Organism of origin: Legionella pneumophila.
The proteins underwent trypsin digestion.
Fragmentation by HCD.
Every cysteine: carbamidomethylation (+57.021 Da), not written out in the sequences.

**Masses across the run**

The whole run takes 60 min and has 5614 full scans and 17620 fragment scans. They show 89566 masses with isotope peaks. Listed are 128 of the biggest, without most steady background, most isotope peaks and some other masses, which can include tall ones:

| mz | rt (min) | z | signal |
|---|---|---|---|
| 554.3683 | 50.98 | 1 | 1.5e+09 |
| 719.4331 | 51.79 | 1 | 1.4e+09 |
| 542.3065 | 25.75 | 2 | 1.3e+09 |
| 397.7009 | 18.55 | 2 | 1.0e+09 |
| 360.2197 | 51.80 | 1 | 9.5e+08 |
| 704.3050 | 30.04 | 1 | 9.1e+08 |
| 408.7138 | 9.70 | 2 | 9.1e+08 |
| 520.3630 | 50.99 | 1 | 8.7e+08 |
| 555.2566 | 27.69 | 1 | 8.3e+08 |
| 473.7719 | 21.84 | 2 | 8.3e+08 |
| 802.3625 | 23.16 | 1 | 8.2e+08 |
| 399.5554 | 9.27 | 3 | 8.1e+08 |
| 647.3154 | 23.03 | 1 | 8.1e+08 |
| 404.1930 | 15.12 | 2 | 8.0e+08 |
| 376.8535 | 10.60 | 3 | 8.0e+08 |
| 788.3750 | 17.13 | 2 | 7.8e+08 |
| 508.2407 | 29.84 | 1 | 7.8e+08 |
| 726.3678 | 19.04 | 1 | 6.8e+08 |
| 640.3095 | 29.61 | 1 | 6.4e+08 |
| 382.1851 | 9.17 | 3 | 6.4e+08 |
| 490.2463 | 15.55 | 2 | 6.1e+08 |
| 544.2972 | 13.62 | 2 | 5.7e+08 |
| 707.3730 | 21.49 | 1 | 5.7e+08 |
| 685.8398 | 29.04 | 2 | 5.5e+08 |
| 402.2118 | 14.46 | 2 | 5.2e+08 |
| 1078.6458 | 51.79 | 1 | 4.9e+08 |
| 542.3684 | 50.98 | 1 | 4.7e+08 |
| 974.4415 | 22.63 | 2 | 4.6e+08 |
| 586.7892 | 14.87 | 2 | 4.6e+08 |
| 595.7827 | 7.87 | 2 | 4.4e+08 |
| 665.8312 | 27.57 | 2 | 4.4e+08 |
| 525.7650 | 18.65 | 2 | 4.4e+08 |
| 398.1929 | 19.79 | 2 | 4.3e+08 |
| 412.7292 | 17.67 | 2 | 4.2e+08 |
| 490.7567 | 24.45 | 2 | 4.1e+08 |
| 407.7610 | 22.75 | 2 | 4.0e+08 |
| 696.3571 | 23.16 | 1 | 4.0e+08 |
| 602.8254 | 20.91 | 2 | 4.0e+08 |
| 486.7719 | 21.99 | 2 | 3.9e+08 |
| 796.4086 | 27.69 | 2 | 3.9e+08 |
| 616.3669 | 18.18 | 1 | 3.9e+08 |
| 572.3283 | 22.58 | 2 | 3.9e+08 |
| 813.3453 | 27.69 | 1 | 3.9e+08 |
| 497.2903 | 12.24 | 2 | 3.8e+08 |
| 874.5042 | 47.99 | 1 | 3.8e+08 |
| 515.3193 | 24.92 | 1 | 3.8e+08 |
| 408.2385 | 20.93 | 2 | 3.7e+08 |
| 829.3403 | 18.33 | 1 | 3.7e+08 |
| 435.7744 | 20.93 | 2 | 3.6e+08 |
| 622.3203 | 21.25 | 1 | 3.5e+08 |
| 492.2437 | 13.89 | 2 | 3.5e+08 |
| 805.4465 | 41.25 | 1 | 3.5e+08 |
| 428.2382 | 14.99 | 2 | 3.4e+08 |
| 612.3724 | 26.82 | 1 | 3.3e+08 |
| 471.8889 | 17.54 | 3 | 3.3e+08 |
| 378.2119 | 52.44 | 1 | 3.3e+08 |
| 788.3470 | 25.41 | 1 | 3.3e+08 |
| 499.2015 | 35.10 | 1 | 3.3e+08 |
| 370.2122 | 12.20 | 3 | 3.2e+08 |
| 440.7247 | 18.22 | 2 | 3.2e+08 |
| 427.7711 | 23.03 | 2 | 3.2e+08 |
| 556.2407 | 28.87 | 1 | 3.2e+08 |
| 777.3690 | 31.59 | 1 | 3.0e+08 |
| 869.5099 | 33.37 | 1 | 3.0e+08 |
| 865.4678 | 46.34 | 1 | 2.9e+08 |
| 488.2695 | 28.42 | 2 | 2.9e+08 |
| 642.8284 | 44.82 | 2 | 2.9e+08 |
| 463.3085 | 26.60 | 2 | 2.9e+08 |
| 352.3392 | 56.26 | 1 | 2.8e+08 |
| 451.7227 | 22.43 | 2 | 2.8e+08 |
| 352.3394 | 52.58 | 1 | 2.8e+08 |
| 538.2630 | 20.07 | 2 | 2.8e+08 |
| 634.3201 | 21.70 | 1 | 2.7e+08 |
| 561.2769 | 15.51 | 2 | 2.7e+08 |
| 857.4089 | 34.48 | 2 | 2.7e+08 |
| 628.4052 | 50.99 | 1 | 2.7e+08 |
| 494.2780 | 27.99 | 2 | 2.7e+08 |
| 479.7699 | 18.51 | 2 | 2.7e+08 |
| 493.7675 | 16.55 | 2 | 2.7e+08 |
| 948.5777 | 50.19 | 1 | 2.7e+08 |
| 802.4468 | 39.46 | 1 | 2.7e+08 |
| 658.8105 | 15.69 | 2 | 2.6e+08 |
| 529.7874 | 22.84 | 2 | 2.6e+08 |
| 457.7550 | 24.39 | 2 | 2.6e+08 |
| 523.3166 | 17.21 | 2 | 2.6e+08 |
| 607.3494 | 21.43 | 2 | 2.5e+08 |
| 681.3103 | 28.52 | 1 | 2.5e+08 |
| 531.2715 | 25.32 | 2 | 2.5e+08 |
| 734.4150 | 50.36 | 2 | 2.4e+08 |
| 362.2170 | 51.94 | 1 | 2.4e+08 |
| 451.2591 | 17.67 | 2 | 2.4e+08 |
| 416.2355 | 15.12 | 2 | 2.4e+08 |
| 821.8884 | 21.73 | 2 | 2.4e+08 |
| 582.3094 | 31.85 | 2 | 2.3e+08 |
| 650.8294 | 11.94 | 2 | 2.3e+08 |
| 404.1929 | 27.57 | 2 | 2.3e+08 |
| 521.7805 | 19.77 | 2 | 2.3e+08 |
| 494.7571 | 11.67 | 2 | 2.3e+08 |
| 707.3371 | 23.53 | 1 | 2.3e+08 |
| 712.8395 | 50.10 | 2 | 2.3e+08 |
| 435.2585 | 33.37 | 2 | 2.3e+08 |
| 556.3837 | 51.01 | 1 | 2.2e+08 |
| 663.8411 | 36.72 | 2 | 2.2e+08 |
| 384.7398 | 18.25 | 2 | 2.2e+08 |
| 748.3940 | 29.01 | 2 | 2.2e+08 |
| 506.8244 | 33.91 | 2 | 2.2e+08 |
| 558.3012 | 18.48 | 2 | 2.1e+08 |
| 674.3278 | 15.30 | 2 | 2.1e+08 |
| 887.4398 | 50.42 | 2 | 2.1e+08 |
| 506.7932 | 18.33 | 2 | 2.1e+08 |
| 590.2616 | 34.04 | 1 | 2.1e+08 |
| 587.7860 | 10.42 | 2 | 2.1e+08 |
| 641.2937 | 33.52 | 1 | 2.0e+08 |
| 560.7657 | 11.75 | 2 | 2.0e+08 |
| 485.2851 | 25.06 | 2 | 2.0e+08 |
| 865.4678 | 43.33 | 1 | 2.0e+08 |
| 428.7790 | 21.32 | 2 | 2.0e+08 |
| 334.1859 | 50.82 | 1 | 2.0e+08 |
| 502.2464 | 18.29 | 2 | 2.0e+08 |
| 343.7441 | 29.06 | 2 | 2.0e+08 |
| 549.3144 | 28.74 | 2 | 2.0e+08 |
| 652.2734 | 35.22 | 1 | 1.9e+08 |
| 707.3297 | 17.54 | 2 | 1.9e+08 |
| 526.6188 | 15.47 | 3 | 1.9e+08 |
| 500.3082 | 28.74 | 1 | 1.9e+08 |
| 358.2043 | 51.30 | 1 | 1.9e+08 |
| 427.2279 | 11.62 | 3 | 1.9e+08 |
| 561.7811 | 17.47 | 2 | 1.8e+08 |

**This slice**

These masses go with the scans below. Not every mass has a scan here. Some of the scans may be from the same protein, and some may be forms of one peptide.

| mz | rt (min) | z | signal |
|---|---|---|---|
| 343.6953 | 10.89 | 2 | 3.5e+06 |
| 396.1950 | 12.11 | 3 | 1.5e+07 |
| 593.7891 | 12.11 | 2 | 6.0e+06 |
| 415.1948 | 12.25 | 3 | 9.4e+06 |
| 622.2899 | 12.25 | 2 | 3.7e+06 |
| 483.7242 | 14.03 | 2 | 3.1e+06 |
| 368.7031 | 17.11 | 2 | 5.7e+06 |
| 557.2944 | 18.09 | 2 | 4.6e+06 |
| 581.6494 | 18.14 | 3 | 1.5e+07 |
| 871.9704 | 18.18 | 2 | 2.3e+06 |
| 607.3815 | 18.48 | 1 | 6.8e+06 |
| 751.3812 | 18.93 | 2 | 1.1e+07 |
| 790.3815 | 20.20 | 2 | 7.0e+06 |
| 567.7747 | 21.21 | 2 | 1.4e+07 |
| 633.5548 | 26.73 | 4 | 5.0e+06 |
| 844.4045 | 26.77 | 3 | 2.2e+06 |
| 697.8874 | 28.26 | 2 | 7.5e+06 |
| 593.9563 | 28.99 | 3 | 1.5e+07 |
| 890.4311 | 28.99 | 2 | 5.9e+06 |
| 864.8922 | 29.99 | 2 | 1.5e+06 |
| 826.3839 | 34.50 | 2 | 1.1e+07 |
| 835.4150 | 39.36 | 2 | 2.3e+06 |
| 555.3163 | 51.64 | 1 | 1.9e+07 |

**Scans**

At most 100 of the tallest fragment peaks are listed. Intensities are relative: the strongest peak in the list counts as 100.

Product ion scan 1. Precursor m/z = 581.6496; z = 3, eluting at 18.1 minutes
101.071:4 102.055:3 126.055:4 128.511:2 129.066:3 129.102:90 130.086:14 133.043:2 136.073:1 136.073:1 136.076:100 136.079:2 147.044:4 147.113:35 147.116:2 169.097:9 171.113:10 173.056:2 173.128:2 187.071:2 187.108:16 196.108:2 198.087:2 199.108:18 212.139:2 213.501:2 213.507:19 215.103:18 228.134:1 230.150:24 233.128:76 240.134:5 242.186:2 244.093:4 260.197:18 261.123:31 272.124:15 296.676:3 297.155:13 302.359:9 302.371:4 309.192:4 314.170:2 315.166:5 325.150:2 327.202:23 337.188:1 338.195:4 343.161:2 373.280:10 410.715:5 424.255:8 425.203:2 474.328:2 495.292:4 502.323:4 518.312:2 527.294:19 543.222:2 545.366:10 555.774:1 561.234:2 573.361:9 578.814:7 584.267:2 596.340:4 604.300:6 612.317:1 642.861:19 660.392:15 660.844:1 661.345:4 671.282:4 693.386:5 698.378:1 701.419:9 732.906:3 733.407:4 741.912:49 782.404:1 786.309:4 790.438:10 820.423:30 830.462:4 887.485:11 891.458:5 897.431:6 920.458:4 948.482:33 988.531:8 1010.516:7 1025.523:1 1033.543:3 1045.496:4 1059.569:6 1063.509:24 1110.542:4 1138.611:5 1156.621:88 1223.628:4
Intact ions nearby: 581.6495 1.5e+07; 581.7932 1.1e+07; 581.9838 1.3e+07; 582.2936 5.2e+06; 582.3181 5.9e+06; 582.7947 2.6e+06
Candidates, best first:
1. YPPTKPATGEQAELIK (prob. 0.99)
Protein: C-type cytochrome (JBK99_13805, A0AAN5TC03)
Fragment annotation: imm Q = 101.071; imm E = 102.055; y1-H2O = 129.102; y1-NH3 = 130.086; imm Y = 136.076; y1 = 147.113; internal PA = 169.097; internal PT-CO = 171.113; internal GE = 187.071; internal PT = 199.108; internal TK-H2O = 212.139; internal TK = 230.150; a2 = 233.128; y2-H2O = 242.186; y2 = 260.197; b2 = 261.123; internal PTK-H2O = 309.192; internal AEL = 314.170; internal PTK = 327.202; y3 = 373.280; internal PPTK = 424.255; internal PTKPA = 495.292; y4 = 502.323; y15+++ = 527.294; y5 = 573.361; y11++ = 578.814; internal PATGEQ = 584.267; internal PTKPAT = 596.340; y12++ = 642.861; y13++ = 693.386; y6 = 701.419; y14-H2O++ = 732.906; y14-H2O++ M+1 = 733.407; y14++ = 741.912; y15++ = 790.438; y7 = 830.462; y8 = 887.485; y9 = 988.531; y10 = 1059.569; y11-H2O = 1138.611; y11 = 1156.621
Further peaks fit a co-eluting peptide: VDGACDATIIK (2+), giving b2 = 215.103; b3 = 272.124; b4 = 343.161; y4 = 474.328; y5 = 545.366; y6 = 660.392; y7 = 820.423; y8 = 891.458; y9 = 948.482; y10 = 1063.509

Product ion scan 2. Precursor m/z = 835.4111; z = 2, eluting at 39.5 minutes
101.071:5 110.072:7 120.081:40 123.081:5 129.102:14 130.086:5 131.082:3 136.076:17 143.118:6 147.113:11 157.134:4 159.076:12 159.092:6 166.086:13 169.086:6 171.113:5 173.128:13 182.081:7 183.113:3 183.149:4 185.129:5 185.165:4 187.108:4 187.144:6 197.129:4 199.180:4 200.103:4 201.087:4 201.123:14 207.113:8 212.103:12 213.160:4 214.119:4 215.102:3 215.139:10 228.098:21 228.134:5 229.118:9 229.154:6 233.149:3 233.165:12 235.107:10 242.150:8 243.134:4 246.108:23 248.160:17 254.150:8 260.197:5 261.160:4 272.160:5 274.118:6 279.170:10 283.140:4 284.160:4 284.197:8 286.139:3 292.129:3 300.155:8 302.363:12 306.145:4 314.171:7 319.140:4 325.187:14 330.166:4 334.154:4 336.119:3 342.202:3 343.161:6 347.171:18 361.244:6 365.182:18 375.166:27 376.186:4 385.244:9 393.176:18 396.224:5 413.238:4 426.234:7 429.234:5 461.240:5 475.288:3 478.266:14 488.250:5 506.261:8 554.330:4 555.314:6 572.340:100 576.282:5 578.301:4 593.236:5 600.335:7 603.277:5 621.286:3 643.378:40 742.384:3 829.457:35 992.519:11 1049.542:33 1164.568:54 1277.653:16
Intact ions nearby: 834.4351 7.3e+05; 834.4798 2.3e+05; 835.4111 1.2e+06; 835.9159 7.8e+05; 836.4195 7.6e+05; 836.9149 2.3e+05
Candidates, best first:
1. TGSFIDGYWAPNITK (prob. 0.90)
Protein: C-type cytochrome (JBK99_13805, A0AAN5TC03)
Fragment annotation: imm F = 120.081; y1-H2O = 129.102; y1-NH3 = 130.086; a2 = 131.082; imm Y = 136.076; y1 = 147.113; b2 = 159.076; imm W = 159.092; internal IT-CO = 187.144; internal IT-H2O = 197.129; internal ID-CO = 201.123; internal SF-CO = 207.113; internal PN = 212.103; internal IT = 215.139; b3-H2O = 228.098; internal NI = 228.134; internal ID = 229.118; internal FI-CO = 233.165; internal SF = 235.107; b3 = 246.108; y2 = 248.160; internal FI = 261.160; internal GSF-H2O = 274.118; internal APN = 283.140; internal IDG = 286.139; internal GSF = 292.129; internal PNI = 325.187; internal DGY = 336.119; y3 = 361.244; a4 = 365.182; b4-H2O = 375.166; internal FID = 376.186; b4 = 393.176; internal APNI = 396.224; internal PNIT = 426.234; y4 = 475.288; a5 = 478.266; b5-H2O = 488.250; b5 = 506.261; y5-H2O = 554.330; y5-NH3 = 555.314; y5 = 572.340; b6-H2O = 603.277; b6 = 621.286; y6 = 643.378; y7 = 829.457; y8 = 992.519; y9 = 1049.542; y10 = 1164.568; y11 = 1277.653

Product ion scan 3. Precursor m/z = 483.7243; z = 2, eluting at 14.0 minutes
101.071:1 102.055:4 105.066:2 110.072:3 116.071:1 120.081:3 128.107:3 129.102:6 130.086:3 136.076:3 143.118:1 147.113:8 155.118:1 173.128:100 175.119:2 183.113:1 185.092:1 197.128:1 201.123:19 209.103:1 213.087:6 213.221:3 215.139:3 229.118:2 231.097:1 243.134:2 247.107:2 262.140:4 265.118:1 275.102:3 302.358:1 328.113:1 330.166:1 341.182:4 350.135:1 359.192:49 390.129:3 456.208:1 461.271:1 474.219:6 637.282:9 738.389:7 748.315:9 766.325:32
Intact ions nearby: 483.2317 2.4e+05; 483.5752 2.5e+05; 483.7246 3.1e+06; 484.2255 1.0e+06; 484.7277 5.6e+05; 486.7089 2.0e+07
Candidates, best first:
1. SIEYDPDK (prob. 0.99)
Protein: C-type cytochrome (JBK99_13805, A0AAN5TC03)
Fragment annotation: imm E = 102.055; y1-H2O = 129.102; y1-NH3 = 130.086; imm Y = 136.076; y1 = 147.113; a2 = 173.128; b2-H2O = 183.113; internal DP-CO = 185.092; b2 = 201.123; internal DP = 213.087; internal IE-CO = 215.139; internal IE = 243.134; y2 = 262.140; internal DPD = 328.113; b3 = 330.166; y3-H2O = 341.182; y3 = 359.192; y4-H2O = 456.208; y4 = 474.219; y5 = 637.282; y6-H2O = 748.315; y6 = 766.325

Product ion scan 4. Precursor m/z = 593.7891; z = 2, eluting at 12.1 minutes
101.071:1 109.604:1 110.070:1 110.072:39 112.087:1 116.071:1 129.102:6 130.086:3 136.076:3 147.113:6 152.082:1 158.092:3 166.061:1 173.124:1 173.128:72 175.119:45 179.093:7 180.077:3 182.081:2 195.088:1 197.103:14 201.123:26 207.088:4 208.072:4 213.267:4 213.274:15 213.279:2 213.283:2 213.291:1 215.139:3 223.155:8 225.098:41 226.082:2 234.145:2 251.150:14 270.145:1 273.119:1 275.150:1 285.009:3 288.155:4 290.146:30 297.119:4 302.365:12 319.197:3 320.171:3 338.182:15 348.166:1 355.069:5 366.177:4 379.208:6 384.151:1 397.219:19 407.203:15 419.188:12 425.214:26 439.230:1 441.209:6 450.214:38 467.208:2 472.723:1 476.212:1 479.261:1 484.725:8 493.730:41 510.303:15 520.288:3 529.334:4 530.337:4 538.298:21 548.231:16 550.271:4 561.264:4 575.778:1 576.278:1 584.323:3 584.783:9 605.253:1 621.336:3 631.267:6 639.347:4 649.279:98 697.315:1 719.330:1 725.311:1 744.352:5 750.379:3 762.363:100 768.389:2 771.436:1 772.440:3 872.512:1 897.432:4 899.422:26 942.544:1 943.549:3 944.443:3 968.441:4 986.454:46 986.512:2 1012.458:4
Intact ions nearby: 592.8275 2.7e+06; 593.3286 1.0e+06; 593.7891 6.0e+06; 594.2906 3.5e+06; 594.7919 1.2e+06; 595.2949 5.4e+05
Candidates, best first:
1. SLSHLTEEDR (prob. 0.99)
Protein: C-type cytochrome (JBK99_13805, A0AAN5TC03)
Fragment annotation: imm H = 110.072; imm R-NH3 = 112.087; y1-NH3 = 158.092; a2 = 173.128; y1 = 175.119; internal SH-CO = 197.103; b2 = 201.123; internal SH-H2O = 207.088; internal LT = 215.139; internal HL-CO = 223.155; internal SH = 225.098; internal HL = 251.150; b3-H2O = 270.145; y2-NH3 = 273.119; b3 = 288.155; y2 = 290.146; internal LSH-H2O = 320.171; internal LSH = 338.182; a4 = 397.219; b4-H2O = 407.203; y3 = 419.188; b4 = 425.214; internal SHLT = 439.230; y7-H2O++ = 441.209; y7++ = 450.214; y8-H2O++ = 484.725; y8++ = 493.730; a5 = 510.303; b5-H2O = 520.288; b5 = 538.298; y4 = 548.231; y9++ = 550.271; p-H2O++ = 584.783; b6-H2O = 621.336; y5-H2O = 631.267; b6 = 639.347; y5 = 649.279; y6-H2O = 744.352; b7-H2O = 750.379; y6 = 762.363; b7 = 768.389; b8 = 897.432; y7 = 899.422; y8-H2O = 968.441; y8 = 986.454; b9 = 1012.458

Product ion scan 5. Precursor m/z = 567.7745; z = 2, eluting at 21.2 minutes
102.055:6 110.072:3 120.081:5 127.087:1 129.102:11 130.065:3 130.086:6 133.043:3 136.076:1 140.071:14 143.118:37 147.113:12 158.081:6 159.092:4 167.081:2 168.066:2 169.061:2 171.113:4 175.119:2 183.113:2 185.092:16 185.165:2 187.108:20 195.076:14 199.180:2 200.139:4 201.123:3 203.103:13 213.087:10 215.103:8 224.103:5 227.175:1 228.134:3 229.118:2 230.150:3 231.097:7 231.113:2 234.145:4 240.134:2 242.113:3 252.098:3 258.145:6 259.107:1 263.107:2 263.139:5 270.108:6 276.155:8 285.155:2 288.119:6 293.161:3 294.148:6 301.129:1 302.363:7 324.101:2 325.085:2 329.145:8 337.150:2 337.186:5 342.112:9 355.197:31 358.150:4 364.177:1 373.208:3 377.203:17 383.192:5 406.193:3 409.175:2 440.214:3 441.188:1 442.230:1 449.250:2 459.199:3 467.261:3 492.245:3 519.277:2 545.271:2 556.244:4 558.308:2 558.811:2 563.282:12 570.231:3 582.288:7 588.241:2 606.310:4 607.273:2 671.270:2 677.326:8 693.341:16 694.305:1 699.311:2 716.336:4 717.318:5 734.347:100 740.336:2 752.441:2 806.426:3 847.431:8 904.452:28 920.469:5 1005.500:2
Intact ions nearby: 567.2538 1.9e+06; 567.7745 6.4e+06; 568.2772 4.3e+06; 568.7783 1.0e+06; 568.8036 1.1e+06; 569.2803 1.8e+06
Candidates, best first:
1. ETGIGNWTEK (prob. 0.99)
Protein: C-type cytochrome (JBK99_13805, A0AAN5TC03)
Fragment annotation: a1 = 102.055; y1-H2O = 129.102; y1-NH3 = 130.086; internal GI-CO = 143.118; y1 = 147.113; imm W = 159.092; internal GI = 171.113; a2 = 203.103; b2-H2O = 213.087; internal GIG = 228.134; b2 = 231.097; y2-H2O = 258.145; b3-H2O = 270.108; y2 = 276.155; internal IGN = 285.155; b3 = 288.119; internal NW = 301.129; internal GNW = 358.150; y3 = 377.203; b4-H2O = 383.192; b5-H2O = 440.214; internal GNWT = 459.199; y4-H2O = 545.271; y4 = 563.282; y5 = 677.326; y6-H2O = 716.336; y6-NH3 = 717.318; y6 = 734.347; b7-H2O = 740.336; y7 = 847.431; y8 = 904.452; y9 = 1005.500

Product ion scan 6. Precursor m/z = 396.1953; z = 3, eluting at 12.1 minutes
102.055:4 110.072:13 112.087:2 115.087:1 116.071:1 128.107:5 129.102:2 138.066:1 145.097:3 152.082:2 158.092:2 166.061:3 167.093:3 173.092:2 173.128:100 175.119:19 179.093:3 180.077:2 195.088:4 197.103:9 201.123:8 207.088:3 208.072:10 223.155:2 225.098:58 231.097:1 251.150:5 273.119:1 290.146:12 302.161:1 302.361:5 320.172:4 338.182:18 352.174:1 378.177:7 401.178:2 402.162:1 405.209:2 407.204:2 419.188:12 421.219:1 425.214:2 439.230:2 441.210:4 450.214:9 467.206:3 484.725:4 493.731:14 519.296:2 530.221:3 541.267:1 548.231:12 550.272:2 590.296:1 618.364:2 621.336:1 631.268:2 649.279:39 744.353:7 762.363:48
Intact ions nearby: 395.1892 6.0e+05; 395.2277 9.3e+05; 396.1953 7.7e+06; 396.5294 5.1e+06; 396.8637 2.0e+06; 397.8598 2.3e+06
Same neutral mass as scan 4, at another charge and at about the same time. Shared peaks include that scan's y2, y3, y4, y5, y6, y7++, y8++ and y9++.
Candidates, best first:
1. SLSHLTEEDR (prob. 0.99)
Protein: C-type cytochrome (JBK99_13805, A0AAN5TC03)
Fragment annotation: imm E = 102.055; imm H = 110.072; imm R-NH3 = 112.087; y1-NH3 = 158.092; a2 = 173.128; y1 = 175.119; internal SH-CO = 197.103; b2 = 201.123; internal SH-H2O = 207.088; internal HL-CO = 223.155; internal SH = 225.098; internal TE = 231.097; internal HL = 251.150; y2-NH3 = 273.119; y2 = 290.146; internal LSH-H2O = 320.172; internal LSH = 338.182; y3-H2O = 401.178; y3-NH3 = 402.162; b4-H2O = 407.204; y3 = 419.188; b4 = 425.214; internal SHLT = 439.230; y7-H2O++ = 441.210; y7++ = 450.214; y8-H2O++ = 484.725; y8++ = 493.731; y4-H2O = 530.221; y9-H2O++ = 541.267; y4 = 548.231; y9++ = 550.272; b6-H2O = 621.336; y5-H2O = 631.268; y5 = 649.279; y6-H2O = 744.353; y6 = 762.363

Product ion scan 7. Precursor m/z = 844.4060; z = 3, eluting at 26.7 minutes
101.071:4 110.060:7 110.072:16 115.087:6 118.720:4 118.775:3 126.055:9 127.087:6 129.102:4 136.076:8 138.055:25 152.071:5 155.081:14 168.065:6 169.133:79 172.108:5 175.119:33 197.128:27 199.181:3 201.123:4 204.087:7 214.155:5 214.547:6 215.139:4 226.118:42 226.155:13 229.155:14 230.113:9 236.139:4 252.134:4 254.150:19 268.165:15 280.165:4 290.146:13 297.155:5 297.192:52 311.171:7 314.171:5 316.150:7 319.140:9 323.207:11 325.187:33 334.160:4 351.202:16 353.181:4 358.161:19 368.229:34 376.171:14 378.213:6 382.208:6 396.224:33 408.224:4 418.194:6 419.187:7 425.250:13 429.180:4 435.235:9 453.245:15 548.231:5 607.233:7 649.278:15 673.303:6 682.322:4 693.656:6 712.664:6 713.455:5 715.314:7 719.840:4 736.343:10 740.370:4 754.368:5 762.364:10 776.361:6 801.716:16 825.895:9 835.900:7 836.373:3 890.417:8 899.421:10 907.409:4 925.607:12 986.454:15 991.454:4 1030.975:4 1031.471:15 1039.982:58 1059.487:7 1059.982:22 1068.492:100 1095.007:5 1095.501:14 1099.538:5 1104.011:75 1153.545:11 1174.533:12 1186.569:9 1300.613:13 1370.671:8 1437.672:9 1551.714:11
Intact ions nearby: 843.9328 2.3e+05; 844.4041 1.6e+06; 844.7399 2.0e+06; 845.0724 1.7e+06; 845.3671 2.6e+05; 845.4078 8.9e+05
Against scan 6, the neutral mass is about 1344.63 Da heavier. Recurring here: that scan's y1, y2, y3, y4, y5 and y6.
Candidates, best first:
1. AGPVAGPMAEVNHNSLSHLTEEDR (prob. 0.99)
Protein: C-type cytochrome (JBK99_13805, A0AAN5TC03)
Fragment annotation: a2 = 101.071; imm H = 110.072; internal GP-CO = 127.087; internal GP = 155.081; internal PV-CO = 169.133; y1 = 175.119; internal PV = 197.128; internal SL = 201.123; internal LT = 215.139; b3 = 226.118; internal GPV = 254.150; internal PVA = 268.165; y2 = 290.146; a4 = 297.192; b4 = 325.187; a5 = 368.229; b5-H2O = 378.213; b5 = 396.224; y3 = 419.187; a6 = 425.250; internal PMAE = 429.180; b6-H2O = 435.235; b6 = 453.245; y4 = 548.231; y5 = 649.278; y6 = 762.364; y13++ = 776.361; y22+++ = 801.716; y14++ = 825.895; y15++ = 890.417; y7 = 899.421; y8 = 986.454; y17++ = 991.454; y18-H2O++ = 1030.975; y18-NH3++ = 1031.471; y18++ = 1039.982; y19-H2O++ = 1059.487; y19-NH3++ = 1059.982; y19++ = 1068.492; y20-H2O++ = 1095.007; y20-NH3++ = 1095.501; y9 = 1099.538; y20++ = 1104.011; y21++ = 1153.545; y10 = 1186.569; y11 = 1300.613; y12 = 1437.672; y13 = 1551.714

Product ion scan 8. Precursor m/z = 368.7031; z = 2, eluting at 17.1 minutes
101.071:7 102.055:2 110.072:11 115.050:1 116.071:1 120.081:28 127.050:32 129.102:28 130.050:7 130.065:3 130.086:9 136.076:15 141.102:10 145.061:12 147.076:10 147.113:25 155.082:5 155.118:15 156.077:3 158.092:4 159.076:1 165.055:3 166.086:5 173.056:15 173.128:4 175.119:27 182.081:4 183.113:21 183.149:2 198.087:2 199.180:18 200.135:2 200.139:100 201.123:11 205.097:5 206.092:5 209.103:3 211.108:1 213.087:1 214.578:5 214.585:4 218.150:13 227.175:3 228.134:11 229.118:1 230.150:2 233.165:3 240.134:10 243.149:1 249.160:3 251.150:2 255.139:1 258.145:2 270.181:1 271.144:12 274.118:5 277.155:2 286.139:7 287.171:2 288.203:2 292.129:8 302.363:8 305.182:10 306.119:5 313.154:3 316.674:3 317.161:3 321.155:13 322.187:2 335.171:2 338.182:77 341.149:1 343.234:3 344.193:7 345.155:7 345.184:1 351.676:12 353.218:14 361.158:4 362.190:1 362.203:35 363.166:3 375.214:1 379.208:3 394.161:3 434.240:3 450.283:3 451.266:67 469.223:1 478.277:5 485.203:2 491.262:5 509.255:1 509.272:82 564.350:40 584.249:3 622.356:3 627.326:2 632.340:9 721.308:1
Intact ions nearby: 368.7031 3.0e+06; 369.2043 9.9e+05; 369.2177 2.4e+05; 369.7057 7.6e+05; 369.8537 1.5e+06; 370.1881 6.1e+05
Candidates, best first:
1. NIFGSAK (prob. 0.98)
Protein: C-type cytochrome (JBK99_13805, A0AAN5TC03)
Fragment annotation: imm F = 120.081; y1-H2O = 129.102; y1-NH3 = 130.086; y1 = 147.113; a2 = 200.139; y2-NH3 = 201.123; b2-NH3 = 211.108; y2 = 218.150; b2 = 228.134; y5++ = 255.139; internal FGS-H2O = 274.118; y3-H2O = 287.171; internal FGS = 292.129; y3 = 305.182; y4-H2O = 344.193; y4 = 362.203; internal FGSA = 363.166; y5-H2O = 491.262; y5 = 509.272; y6 = 622.356

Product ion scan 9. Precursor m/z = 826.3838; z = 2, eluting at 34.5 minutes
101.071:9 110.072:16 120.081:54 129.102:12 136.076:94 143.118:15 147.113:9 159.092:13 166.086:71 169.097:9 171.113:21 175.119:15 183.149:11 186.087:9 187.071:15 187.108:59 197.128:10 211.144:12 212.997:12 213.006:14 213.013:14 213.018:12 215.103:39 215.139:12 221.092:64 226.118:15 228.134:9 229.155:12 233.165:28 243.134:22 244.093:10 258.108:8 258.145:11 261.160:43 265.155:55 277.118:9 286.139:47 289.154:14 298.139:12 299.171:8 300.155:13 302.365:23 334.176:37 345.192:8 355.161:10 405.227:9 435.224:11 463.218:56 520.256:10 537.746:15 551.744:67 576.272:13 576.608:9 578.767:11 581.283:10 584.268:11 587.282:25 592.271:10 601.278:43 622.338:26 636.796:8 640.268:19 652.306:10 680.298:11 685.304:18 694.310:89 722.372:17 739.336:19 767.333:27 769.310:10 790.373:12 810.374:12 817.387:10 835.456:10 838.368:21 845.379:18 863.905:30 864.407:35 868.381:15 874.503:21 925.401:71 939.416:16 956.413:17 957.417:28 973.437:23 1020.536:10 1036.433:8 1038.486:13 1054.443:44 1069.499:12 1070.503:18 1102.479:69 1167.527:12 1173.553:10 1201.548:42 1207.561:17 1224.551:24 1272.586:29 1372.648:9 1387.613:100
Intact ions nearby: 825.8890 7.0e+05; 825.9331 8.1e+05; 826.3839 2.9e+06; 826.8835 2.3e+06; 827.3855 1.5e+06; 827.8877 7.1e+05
Candidates, best first:
1. YGLESASHQEVADVF (prob. 0.99)
Protein: C-type cytochrome (JBK99_13805, A0AAN5TC03)
Fragment annotation: imm Q = 101.071; imm H = 110.072; imm F = 120.081; imm Y = 136.076; internal GL-CO = 143.118; y1 = 166.086; internal GL = 171.113; internal AD = 187.071; internal DV-CO = 187.108; internal DV = 215.103; internal LE-CO = 215.139; b2 = 221.092; internal LE = 243.134; internal QE = 258.108; y2 = 265.155; internal VAD = 286.139; internal GLE = 300.155; b3 = 334.176; a4 = 435.224; b4 = 463.218; b10++ = 551.744; b11-H2O++ = 592.271; b11++ = 601.278; b12++ = 636.796; b13-H2O++ = 685.304; b13++ = 694.310; a8 = 817.387; b8 = 845.379; b9-NH3 = 956.413; b9 = 973.437; b10 = 1102.479; a11 = 1173.553; b11 = 1201.548; b12 = 1272.586; b13 = 1387.613

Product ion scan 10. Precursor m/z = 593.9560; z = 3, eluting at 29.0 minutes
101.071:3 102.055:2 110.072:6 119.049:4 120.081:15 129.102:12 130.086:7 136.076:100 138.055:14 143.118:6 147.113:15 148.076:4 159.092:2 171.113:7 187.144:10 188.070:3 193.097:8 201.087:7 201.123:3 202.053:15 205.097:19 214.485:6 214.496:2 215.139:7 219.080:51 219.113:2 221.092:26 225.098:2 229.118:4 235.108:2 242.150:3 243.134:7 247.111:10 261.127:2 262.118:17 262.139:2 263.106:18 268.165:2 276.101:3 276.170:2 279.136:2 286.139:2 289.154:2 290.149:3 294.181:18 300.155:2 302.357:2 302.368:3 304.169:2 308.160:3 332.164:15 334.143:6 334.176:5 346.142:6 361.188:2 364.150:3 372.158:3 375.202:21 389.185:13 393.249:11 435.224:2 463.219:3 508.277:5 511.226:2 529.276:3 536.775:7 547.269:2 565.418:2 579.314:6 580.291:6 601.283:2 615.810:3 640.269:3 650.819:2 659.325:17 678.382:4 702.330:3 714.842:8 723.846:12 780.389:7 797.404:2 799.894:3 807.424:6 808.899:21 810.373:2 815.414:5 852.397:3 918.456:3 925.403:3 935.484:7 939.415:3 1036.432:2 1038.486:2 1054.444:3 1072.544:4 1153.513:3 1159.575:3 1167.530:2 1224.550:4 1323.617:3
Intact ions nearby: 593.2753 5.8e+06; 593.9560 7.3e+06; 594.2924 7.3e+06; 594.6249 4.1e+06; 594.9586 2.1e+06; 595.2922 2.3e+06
Against scan 9, this peptide measures about 128.09 Da heavier. Shared peaks include that scan's b2, b3, b4 and b11++. Shifted by that mass: scan 9's y1 to 294.181 (y2 here), y2 to 393.249 (y3 here).
Candidates, best first:
1. YGLESASHQEVADVFK (prob. 0.99)
Protein: C-type cytochrome (JBK99_13805, A0AAN5TC03)
Fragment annotation: imm Q = 101.071; imm E = 102.055; imm H = 110.072; imm F = 120.081; y1-H2O = 129.102; y1-NH3 = 130.086; imm Y = 136.076; internal GL-CO = 143.118; y1 = 147.113; internal GL = 171.113; a2 = 193.097; internal EV-CO = 201.123; internal LE-CO = 215.139; b2 = 221.092; internal SH = 225.098; internal EV = 229.118; internal LE = 243.134; y2-H2O = 276.170; internal VAD = 286.139; y2 = 294.181; internal GLE = 300.155; b3 = 334.176; y3 = 393.249; a4 = 435.224; b4 = 463.219; y4 = 508.277; y9++ = 536.775; y5 = 579.314; y10++ = 580.291; b11++ = 601.283; y11++ = 615.810; y12++ = 659.325; y6 = 678.382; y13-H2O++ = 714.842; y13++ = 723.846; y14++ = 780.389; y15-H2O++ = 799.894; y7 = 807.424; y15++ = 808.899; y8-NH3 = 918.456; y8 = 935.484; y9 = 1072.544; y10 = 1159.575

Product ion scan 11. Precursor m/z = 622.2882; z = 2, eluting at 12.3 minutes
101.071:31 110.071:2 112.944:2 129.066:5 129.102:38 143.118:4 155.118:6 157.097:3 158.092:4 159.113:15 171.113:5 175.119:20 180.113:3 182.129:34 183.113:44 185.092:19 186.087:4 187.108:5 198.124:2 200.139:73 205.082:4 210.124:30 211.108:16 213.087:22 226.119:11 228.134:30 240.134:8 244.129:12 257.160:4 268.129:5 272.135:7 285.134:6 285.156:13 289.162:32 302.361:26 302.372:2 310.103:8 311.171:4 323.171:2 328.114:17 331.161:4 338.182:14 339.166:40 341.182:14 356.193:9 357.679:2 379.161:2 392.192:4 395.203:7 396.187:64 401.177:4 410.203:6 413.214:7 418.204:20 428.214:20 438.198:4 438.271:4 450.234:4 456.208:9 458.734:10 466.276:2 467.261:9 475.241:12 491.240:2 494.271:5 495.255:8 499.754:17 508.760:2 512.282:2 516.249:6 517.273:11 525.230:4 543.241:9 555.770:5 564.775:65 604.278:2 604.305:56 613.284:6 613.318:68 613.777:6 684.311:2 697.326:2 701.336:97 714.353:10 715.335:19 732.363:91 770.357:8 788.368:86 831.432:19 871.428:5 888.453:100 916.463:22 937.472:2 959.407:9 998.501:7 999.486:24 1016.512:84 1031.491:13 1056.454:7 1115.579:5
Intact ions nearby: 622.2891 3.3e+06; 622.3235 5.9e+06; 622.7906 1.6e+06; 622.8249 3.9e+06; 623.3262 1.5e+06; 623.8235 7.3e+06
Candidates, best first:
1. DPDKSPEWNR (prob. 0.99)
Protein: C-type cytochrome (JBK99_13805, A0AAN5TC03)
Fragment annotation: y1-NH3 = 158.092; y1 = 175.119; a2 = 185.092; b2 = 213.087; y2-NH3 = 272.135; y2 = 289.162; b3-H2O = 310.103; b3 = 328.114; internal DKS = 331.161; internal PDK = 341.182; a4 = 428.214; b4-H2O = 438.198; b4 = 456.208; y7++ = 458.734; y3 = 475.241; y8++ = 516.249; b5-H2O = 525.230; b5 = 543.241; y9-H2O++ = 555.770; y9++ = 564.775; y4 = 604.278; p-H2O++ = 613.284; p-NH3++ = 613.777; y5-NH3 = 684.311; y5 = 701.336; y6-H2O = 770.357; y6 = 788.368; y7 = 916.463; y8 = 1031.491

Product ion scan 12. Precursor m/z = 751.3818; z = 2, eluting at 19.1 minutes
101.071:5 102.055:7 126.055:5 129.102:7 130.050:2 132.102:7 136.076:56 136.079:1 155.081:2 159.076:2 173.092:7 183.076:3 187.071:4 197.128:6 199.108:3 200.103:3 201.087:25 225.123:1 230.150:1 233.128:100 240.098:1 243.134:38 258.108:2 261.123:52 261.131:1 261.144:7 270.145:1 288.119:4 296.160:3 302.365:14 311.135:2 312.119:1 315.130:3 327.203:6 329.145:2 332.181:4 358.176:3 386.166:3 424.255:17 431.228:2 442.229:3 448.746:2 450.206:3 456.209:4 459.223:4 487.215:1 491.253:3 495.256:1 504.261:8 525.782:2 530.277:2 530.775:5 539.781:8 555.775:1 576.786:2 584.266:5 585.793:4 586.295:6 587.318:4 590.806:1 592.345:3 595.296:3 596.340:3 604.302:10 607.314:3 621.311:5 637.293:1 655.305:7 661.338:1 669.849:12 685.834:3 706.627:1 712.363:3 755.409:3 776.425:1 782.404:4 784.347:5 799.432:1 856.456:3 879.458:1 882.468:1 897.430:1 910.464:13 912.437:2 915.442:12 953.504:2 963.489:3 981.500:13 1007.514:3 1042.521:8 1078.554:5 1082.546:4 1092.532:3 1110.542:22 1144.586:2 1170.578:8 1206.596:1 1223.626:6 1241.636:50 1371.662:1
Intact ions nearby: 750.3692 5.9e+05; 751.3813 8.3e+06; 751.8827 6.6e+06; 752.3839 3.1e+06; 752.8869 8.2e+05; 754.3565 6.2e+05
Against scan 1, this peptide measures about 241.18 Da lighter. Recurring here: that scan's b2. Moved by the same mass, divided by the ion's charge: scan 1's y3 to 132.102 (y1 here), y4 to 261.144 (y2 here), y5 to 332.181 (y3 here), y11 to 915.442 (y9 here), y15++ to 669.849 (y13++ here).
Candidates, best first:
1. YPPTKPATGEQAEL (prob. 0.99)
Protein: C-type cytochrome (JBK99_13805, A0AAN5TC03)
Fragment annotation: imm Q = 101.071; imm E = 102.055; y1 = 132.102; imm Y = 136.076; internal AT-H2O = 155.081; internal TG = 159.076; internal AT = 173.092; internal AE-H2O = 183.076; internal GE = 187.071; internal PT = 199.108; internal QA = 200.103; internal AE = 201.087; internal TK = 230.150; a2 = 233.128; internal EQ-H2O = 240.098; y2-H2O = 243.134; internal EQ = 258.108; b2 = 261.123; y2 = 261.144; internal PAT = 270.145; internal TGE = 288.119; internal PPT = 296.160; internal EQA-H2O = 311.135; internal GEQ = 315.130; internal PTK = 327.203; internal EQA = 329.145; y3 = 332.181; b3 = 358.176; internal GEQA = 386.166; internal PPTK = 424.255; a4 = 431.228; y4-H2O = 442.229; internal PATGE = 456.209; b4 = 459.223; b11-H2O++ = 576.786; internal PATGEQ = 584.266; b11++ = 585.793; b5 = 587.318; internal PPTKPA = 592.345; internal PTKPAT = 596.340; b12++ = 621.311; y13-NH3++ = 661.338; y13++ = 669.849; b13++ = 685.834; b7 = 755.409; b8 = 856.456; y9-H2O = 897.430; y9 = 915.442; b10 = 1042.521; y11 = 1144.586; b11 = 1170.578

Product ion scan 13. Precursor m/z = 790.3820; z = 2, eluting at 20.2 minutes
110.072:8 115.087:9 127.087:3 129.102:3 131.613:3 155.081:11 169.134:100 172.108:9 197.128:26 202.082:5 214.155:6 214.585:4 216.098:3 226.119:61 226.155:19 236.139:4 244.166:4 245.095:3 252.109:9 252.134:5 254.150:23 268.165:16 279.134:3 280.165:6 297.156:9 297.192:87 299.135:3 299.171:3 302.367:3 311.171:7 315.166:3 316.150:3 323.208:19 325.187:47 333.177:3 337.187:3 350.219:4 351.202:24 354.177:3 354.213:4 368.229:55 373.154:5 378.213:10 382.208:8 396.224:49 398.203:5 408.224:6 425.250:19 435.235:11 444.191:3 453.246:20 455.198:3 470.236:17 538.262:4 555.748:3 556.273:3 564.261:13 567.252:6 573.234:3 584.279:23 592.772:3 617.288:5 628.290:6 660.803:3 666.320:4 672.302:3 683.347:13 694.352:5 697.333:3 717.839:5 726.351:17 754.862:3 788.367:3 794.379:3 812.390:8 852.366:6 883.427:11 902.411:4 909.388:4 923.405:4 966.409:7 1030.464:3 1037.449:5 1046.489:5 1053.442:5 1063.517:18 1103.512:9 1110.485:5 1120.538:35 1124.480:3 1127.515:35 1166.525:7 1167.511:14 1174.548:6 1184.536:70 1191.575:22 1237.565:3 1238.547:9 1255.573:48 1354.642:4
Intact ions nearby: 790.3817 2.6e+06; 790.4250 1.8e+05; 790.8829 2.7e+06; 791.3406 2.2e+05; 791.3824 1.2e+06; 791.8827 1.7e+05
Relative to scan 7, the neutral mass is about 951.45 Da lighter. Recurring here: scan 7's b3, b4, b5 and b6. Moved by the same mass, divided by the ion's charge: that scan's y18++ to 564.261 (y10++ here), y19++ to 592.772 (y11++ here), y20++ to 628.290 (y12++ here).
Candidates, best first:
1. AGPVAGPM[Oxidation]AEVNHNSL (prob. 0.99)
Protein: C-type cytochrome (JBK99_13805, A0AAN5TC03)
Fragment annotation: imm H = 110.072; internal GP-CO = 127.087; internal GP = 155.081; internal PV-CO = 169.134; internal PV = 197.128; internal NS = 202.082; b3 = 226.119; internal PM[Oxidation] = 245.095; internal NH = 252.109; internal GPV = 254.150; internal PVA = 268.165; a4 = 297.192; y3-H2O = 315.166; y3-NH3 = 316.150; b4 = 325.187; y3 = 333.177; a5 = 368.229; internal AGPM[Oxidation] = 373.154; b5-H2O = 378.213; b5 = 396.224; a6 = 425.250; b6-H2O = 435.235; b6 = 453.246; y4 = 470.236; y10-NH3++ = 555.748; y10++ = 564.261; y5-NH3 = 567.252; y5 = 584.279; y11++ = 592.772; y12++ = 628.290; y6-NH3 = 666.320; y6 = 683.347; y14-CH4SO++ = 694.352; b8 = 697.333; y14-NH3++ = 717.839; y14++ = 726.351; y15++ = 754.862; y7-H2O = 794.379; y7 = 812.390; y8 = 883.427; y9 = 1030.464; y10-CH4SO = 1063.517; y10-NH3 = 1110.485; y11-CH4SO = 1120.538; y10 = 1127.515; y11-H2O = 1166.525; y11-NH3 = 1167.511; y11 = 1184.536; y12-CH4SO = 1191.575; y12-H2O = 1237.565; y12-NH3 = 1238.547; y12 = 1255.573; y13 = 1354.642

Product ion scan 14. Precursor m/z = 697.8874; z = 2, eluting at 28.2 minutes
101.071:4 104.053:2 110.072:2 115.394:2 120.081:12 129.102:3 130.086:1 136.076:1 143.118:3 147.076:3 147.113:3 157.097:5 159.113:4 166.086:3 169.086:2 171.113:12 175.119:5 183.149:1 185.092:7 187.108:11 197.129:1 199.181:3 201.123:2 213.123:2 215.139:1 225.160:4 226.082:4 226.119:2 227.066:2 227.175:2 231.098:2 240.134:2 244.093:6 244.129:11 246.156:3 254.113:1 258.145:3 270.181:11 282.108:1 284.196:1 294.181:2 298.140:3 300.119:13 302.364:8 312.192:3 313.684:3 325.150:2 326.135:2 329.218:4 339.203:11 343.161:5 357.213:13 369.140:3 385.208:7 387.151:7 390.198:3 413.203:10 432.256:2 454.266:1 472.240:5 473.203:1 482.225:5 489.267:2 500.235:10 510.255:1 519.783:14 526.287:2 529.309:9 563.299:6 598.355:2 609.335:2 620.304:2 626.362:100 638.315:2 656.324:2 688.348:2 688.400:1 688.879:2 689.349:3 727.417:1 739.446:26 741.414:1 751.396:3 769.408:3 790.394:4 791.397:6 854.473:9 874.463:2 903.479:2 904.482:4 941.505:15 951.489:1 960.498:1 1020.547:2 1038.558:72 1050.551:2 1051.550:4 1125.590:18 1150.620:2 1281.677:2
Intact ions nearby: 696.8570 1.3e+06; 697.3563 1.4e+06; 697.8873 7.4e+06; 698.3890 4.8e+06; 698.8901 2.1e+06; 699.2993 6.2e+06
Candidates, best first:
1. LGVSPSDLPPSVAR (prob. 0.99)
Protein: C-type cytochrome (JBK99_13805, A0AAN5TC03)
Fragment annotation: internal GV-CO = 129.102; a2 = 143.118; internal GV = 157.097; internal VS-CO = 159.113; b2 = 171.113; y1 = 175.119; internal SP = 185.092; internal VS = 187.108; internal GVS-H2O = 226.119; internal SVA-H2O = 240.134; internal GVS = 244.129; y2 = 246.156; internal SVA = 258.145; b3 = 270.181; internal PSD-H2O = 282.108; internal PSD = 300.119; a4 = 329.218; b4-H2O = 339.203; b4 = 357.213; internal SPSD = 387.151; internal PSDL = 413.203; y4 = 432.256; b5 = 454.266; internal PSDLP = 510.255; y10++ = 519.783; y5 = 529.309; y11++ = 563.299; y6-NH3 = 609.335; y6 = 626.362; b7-H2O = 638.315; b7 = 656.324; p-H2O++ = 688.879; y7 = 739.446; a8 = 741.414; b8-H2O = 751.396; b8 = 769.408; y8 = 854.473; y9 = 941.505; y10-H2O = 1020.547; y10 = 1038.558; b11 = 1050.551; y11 = 1125.590; y13 = 1281.677

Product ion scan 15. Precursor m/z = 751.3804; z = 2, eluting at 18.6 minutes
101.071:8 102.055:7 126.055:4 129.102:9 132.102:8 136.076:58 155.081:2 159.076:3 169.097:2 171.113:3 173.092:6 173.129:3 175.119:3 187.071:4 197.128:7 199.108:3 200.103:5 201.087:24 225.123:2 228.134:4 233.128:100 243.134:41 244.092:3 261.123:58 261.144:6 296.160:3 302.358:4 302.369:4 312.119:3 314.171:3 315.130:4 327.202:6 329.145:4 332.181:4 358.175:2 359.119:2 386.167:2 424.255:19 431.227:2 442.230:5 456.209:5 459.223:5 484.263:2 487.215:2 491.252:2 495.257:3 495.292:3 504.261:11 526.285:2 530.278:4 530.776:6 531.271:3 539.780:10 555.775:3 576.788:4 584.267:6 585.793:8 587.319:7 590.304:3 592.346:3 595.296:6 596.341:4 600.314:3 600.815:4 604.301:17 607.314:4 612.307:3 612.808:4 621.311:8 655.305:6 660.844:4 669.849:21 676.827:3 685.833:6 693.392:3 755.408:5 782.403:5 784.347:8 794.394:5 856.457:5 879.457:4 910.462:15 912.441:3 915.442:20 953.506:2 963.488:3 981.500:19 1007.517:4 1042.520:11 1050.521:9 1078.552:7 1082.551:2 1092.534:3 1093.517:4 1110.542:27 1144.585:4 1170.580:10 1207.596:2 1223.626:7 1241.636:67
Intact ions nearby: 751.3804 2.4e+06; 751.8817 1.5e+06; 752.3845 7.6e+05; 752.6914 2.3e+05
The same precursor as scan 12. Shared peaks include that scan's b12++, b13++, y1, y2, y3, y9, y11 and y13++.
Candidates, best first:
1. YPPTKPATGEQAEL (prob. 0.99)
Protein: C-type cytochrome (JBK99_13805, A0AAN5TC03)
Fragment annotation: imm Q = 101.071; imm E = 102.055; y1 = 132.102; imm Y = 136.076; internal AT-H2O = 155.081; internal TG = 159.076; internal PA = 169.097; internal PT-CO = 171.113; internal AT = 173.092; internal GE = 187.071; internal PT = 199.108; internal QA = 200.103; internal AE = 201.087; a2 = 233.128; y2-H2O = 243.134; b2 = 261.123; y2 = 261.144; internal PPT = 296.160; y3-H2O = 314.171; internal GEQ = 315.130; internal PTK = 327.202; internal EQA = 329.145; y3 = 332.181; b3 = 358.175; internal GEQA = 386.167; internal PPTK = 424.255; a4 = 431.227; y4-H2O = 442.230; internal PATGE = 456.209; b4 = 459.223; internal PTKPA = 495.292; b11-H2O++ = 576.788; internal PATGEQ = 584.267; b11++ = 585.793; b5 = 587.319; internal PPTKPA = 592.346; internal PTKPAT = 596.341; b12-H2O++ = 612.307; b12-H2O++ M+1 = 612.808; b12++ = 621.311; y13-H2O++ = 660.844; y13++ = 669.849; b13-H2O++ = 676.827; b13++ = 685.833; b7 = 755.408; b8 = 856.457; y9 = 915.442; b10 = 1042.520; y11 = 1144.585; b11 = 1170.580

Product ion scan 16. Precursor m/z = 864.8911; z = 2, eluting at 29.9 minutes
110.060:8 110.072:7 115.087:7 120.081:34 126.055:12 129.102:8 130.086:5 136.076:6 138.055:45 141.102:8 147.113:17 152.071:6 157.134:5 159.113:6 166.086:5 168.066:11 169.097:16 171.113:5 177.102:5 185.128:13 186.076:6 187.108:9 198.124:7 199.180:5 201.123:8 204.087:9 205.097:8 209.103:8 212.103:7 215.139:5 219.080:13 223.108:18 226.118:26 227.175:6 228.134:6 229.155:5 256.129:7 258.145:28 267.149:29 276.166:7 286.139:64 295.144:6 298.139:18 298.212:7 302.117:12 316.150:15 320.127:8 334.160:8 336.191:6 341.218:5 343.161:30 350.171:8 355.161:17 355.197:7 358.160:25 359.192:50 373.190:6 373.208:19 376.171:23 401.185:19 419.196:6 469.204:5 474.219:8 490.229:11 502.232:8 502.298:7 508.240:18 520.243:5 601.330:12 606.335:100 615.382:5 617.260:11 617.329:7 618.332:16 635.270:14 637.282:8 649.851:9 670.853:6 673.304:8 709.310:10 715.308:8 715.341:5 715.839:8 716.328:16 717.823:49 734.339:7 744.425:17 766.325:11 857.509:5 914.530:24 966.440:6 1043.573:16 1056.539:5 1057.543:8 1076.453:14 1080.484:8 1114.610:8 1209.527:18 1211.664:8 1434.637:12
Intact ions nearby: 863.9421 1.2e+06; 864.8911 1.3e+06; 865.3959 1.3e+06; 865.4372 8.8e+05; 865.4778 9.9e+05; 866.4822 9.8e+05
Against scan 3, this peptide measures about 762.33 Da heavier. Shared peaks include that scan's y1, y3, y4, y5 and y6.
Candidates, best first:
1. FFPQENSIEYDPDK (prob. 0.99)
Protein: C-type cytochrome (JBK99_13805, A0AAN5TC03)
Fragment annotation: imm F = 120.081; y1-H2O = 129.102; y1-NH3 = 130.086; imm Y = 136.076; y1 = 147.113; a2 = 267.149; b2 = 295.144; internal PQE = 355.161; y3 = 359.192; internal FPQ = 373.190; internal PQEN = 469.204; y4 = 474.219; internal FPQE = 502.232; y5 = 637.282; y12-NH3++ = 709.310; y12++ = 717.823; y6 = 766.325; y8 = 966.440; y9 = 1080.484; y10 = 1209.527; y12 = 1434.637

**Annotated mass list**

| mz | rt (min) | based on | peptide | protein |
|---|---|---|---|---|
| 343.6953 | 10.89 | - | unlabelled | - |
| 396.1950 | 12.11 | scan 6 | SLSHLTEEDR | C-type cytochrome (A0AAN5TC03) |
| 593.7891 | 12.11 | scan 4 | SLSHLTEEDR | C-type cytochrome (A0AAN5TC03) |
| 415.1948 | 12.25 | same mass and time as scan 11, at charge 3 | DPDKSPEWNR | C-type cytochrome (A0AAN5TC03) |
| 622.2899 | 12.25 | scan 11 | DPDKSPEWNR | C-type cytochrome (A0AAN5TC03) |
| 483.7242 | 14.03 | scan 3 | SIEYDPDK | C-type cytochrome (A0AAN5TC03) |
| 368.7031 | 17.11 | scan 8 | NIFGSAK | C-type cytochrome (A0AAN5TC03) |
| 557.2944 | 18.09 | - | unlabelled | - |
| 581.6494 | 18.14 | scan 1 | YPPTKPATGEQAELIK | C-type cytochrome (A0AAN5TC03) |
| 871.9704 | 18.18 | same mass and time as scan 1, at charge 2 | YPPTKPATGEQAELIK | C-type cytochrome (A0AAN5TC03) |
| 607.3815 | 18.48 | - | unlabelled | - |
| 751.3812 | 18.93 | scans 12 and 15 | YPPTKPATGEQAEL | C-type cytochrome (A0AAN5TC03) |
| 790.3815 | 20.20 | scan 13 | AGPVAGPM[Oxidation]AEVNHNSL | C-type cytochrome (A0AAN5TC03) |
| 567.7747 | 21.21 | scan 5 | ETGIGNWTEK | C-type cytochrome (A0AAN5TC03) |
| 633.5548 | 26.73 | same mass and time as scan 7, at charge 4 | AGPVAGPMAEVNHNSLSHLTEEDR | C-type cytochrome (A0AAN5TC03) |
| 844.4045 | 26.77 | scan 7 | AGPVAGPMAEVNHNSLSHLTEEDR | C-type cytochrome (A0AAN5TC03) |
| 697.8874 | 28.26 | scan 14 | LGVSPSDLPPSVAR | C-type cytochrome (A0AAN5TC03) |
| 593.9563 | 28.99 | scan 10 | YGLESASHQEVADVFK | C-type cytochrome (A0AAN5TC03) |
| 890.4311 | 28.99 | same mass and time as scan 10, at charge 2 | YGLESASHQEVADVFK | C-type cytochrome (A0AAN5TC03) |
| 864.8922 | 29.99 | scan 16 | FFPQENSIEYDPDK | C-type cytochrome (A0AAN5TC03) |
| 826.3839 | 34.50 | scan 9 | YGLESASHQEVADVF | C-type cytochrome (A0AAN5TC03) |
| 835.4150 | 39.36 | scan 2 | TGSFIDGYWAPNITK | C-type cytochrome (A0AAN5TC03) |
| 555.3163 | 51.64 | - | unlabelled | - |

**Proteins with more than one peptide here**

- Scans 1, 2, 3, 4, 5, 6, 7, 8, 9, 10, 11, 12, 13, 14, 15 and 16: 14 peptides of C-type cytochrome (JBK99_13805, A0AAN5TC03). These scans cover residues 69-84, 132-141, 216-235, 254-260, 266-296, 304-327 and 343-356 of its 537 residues.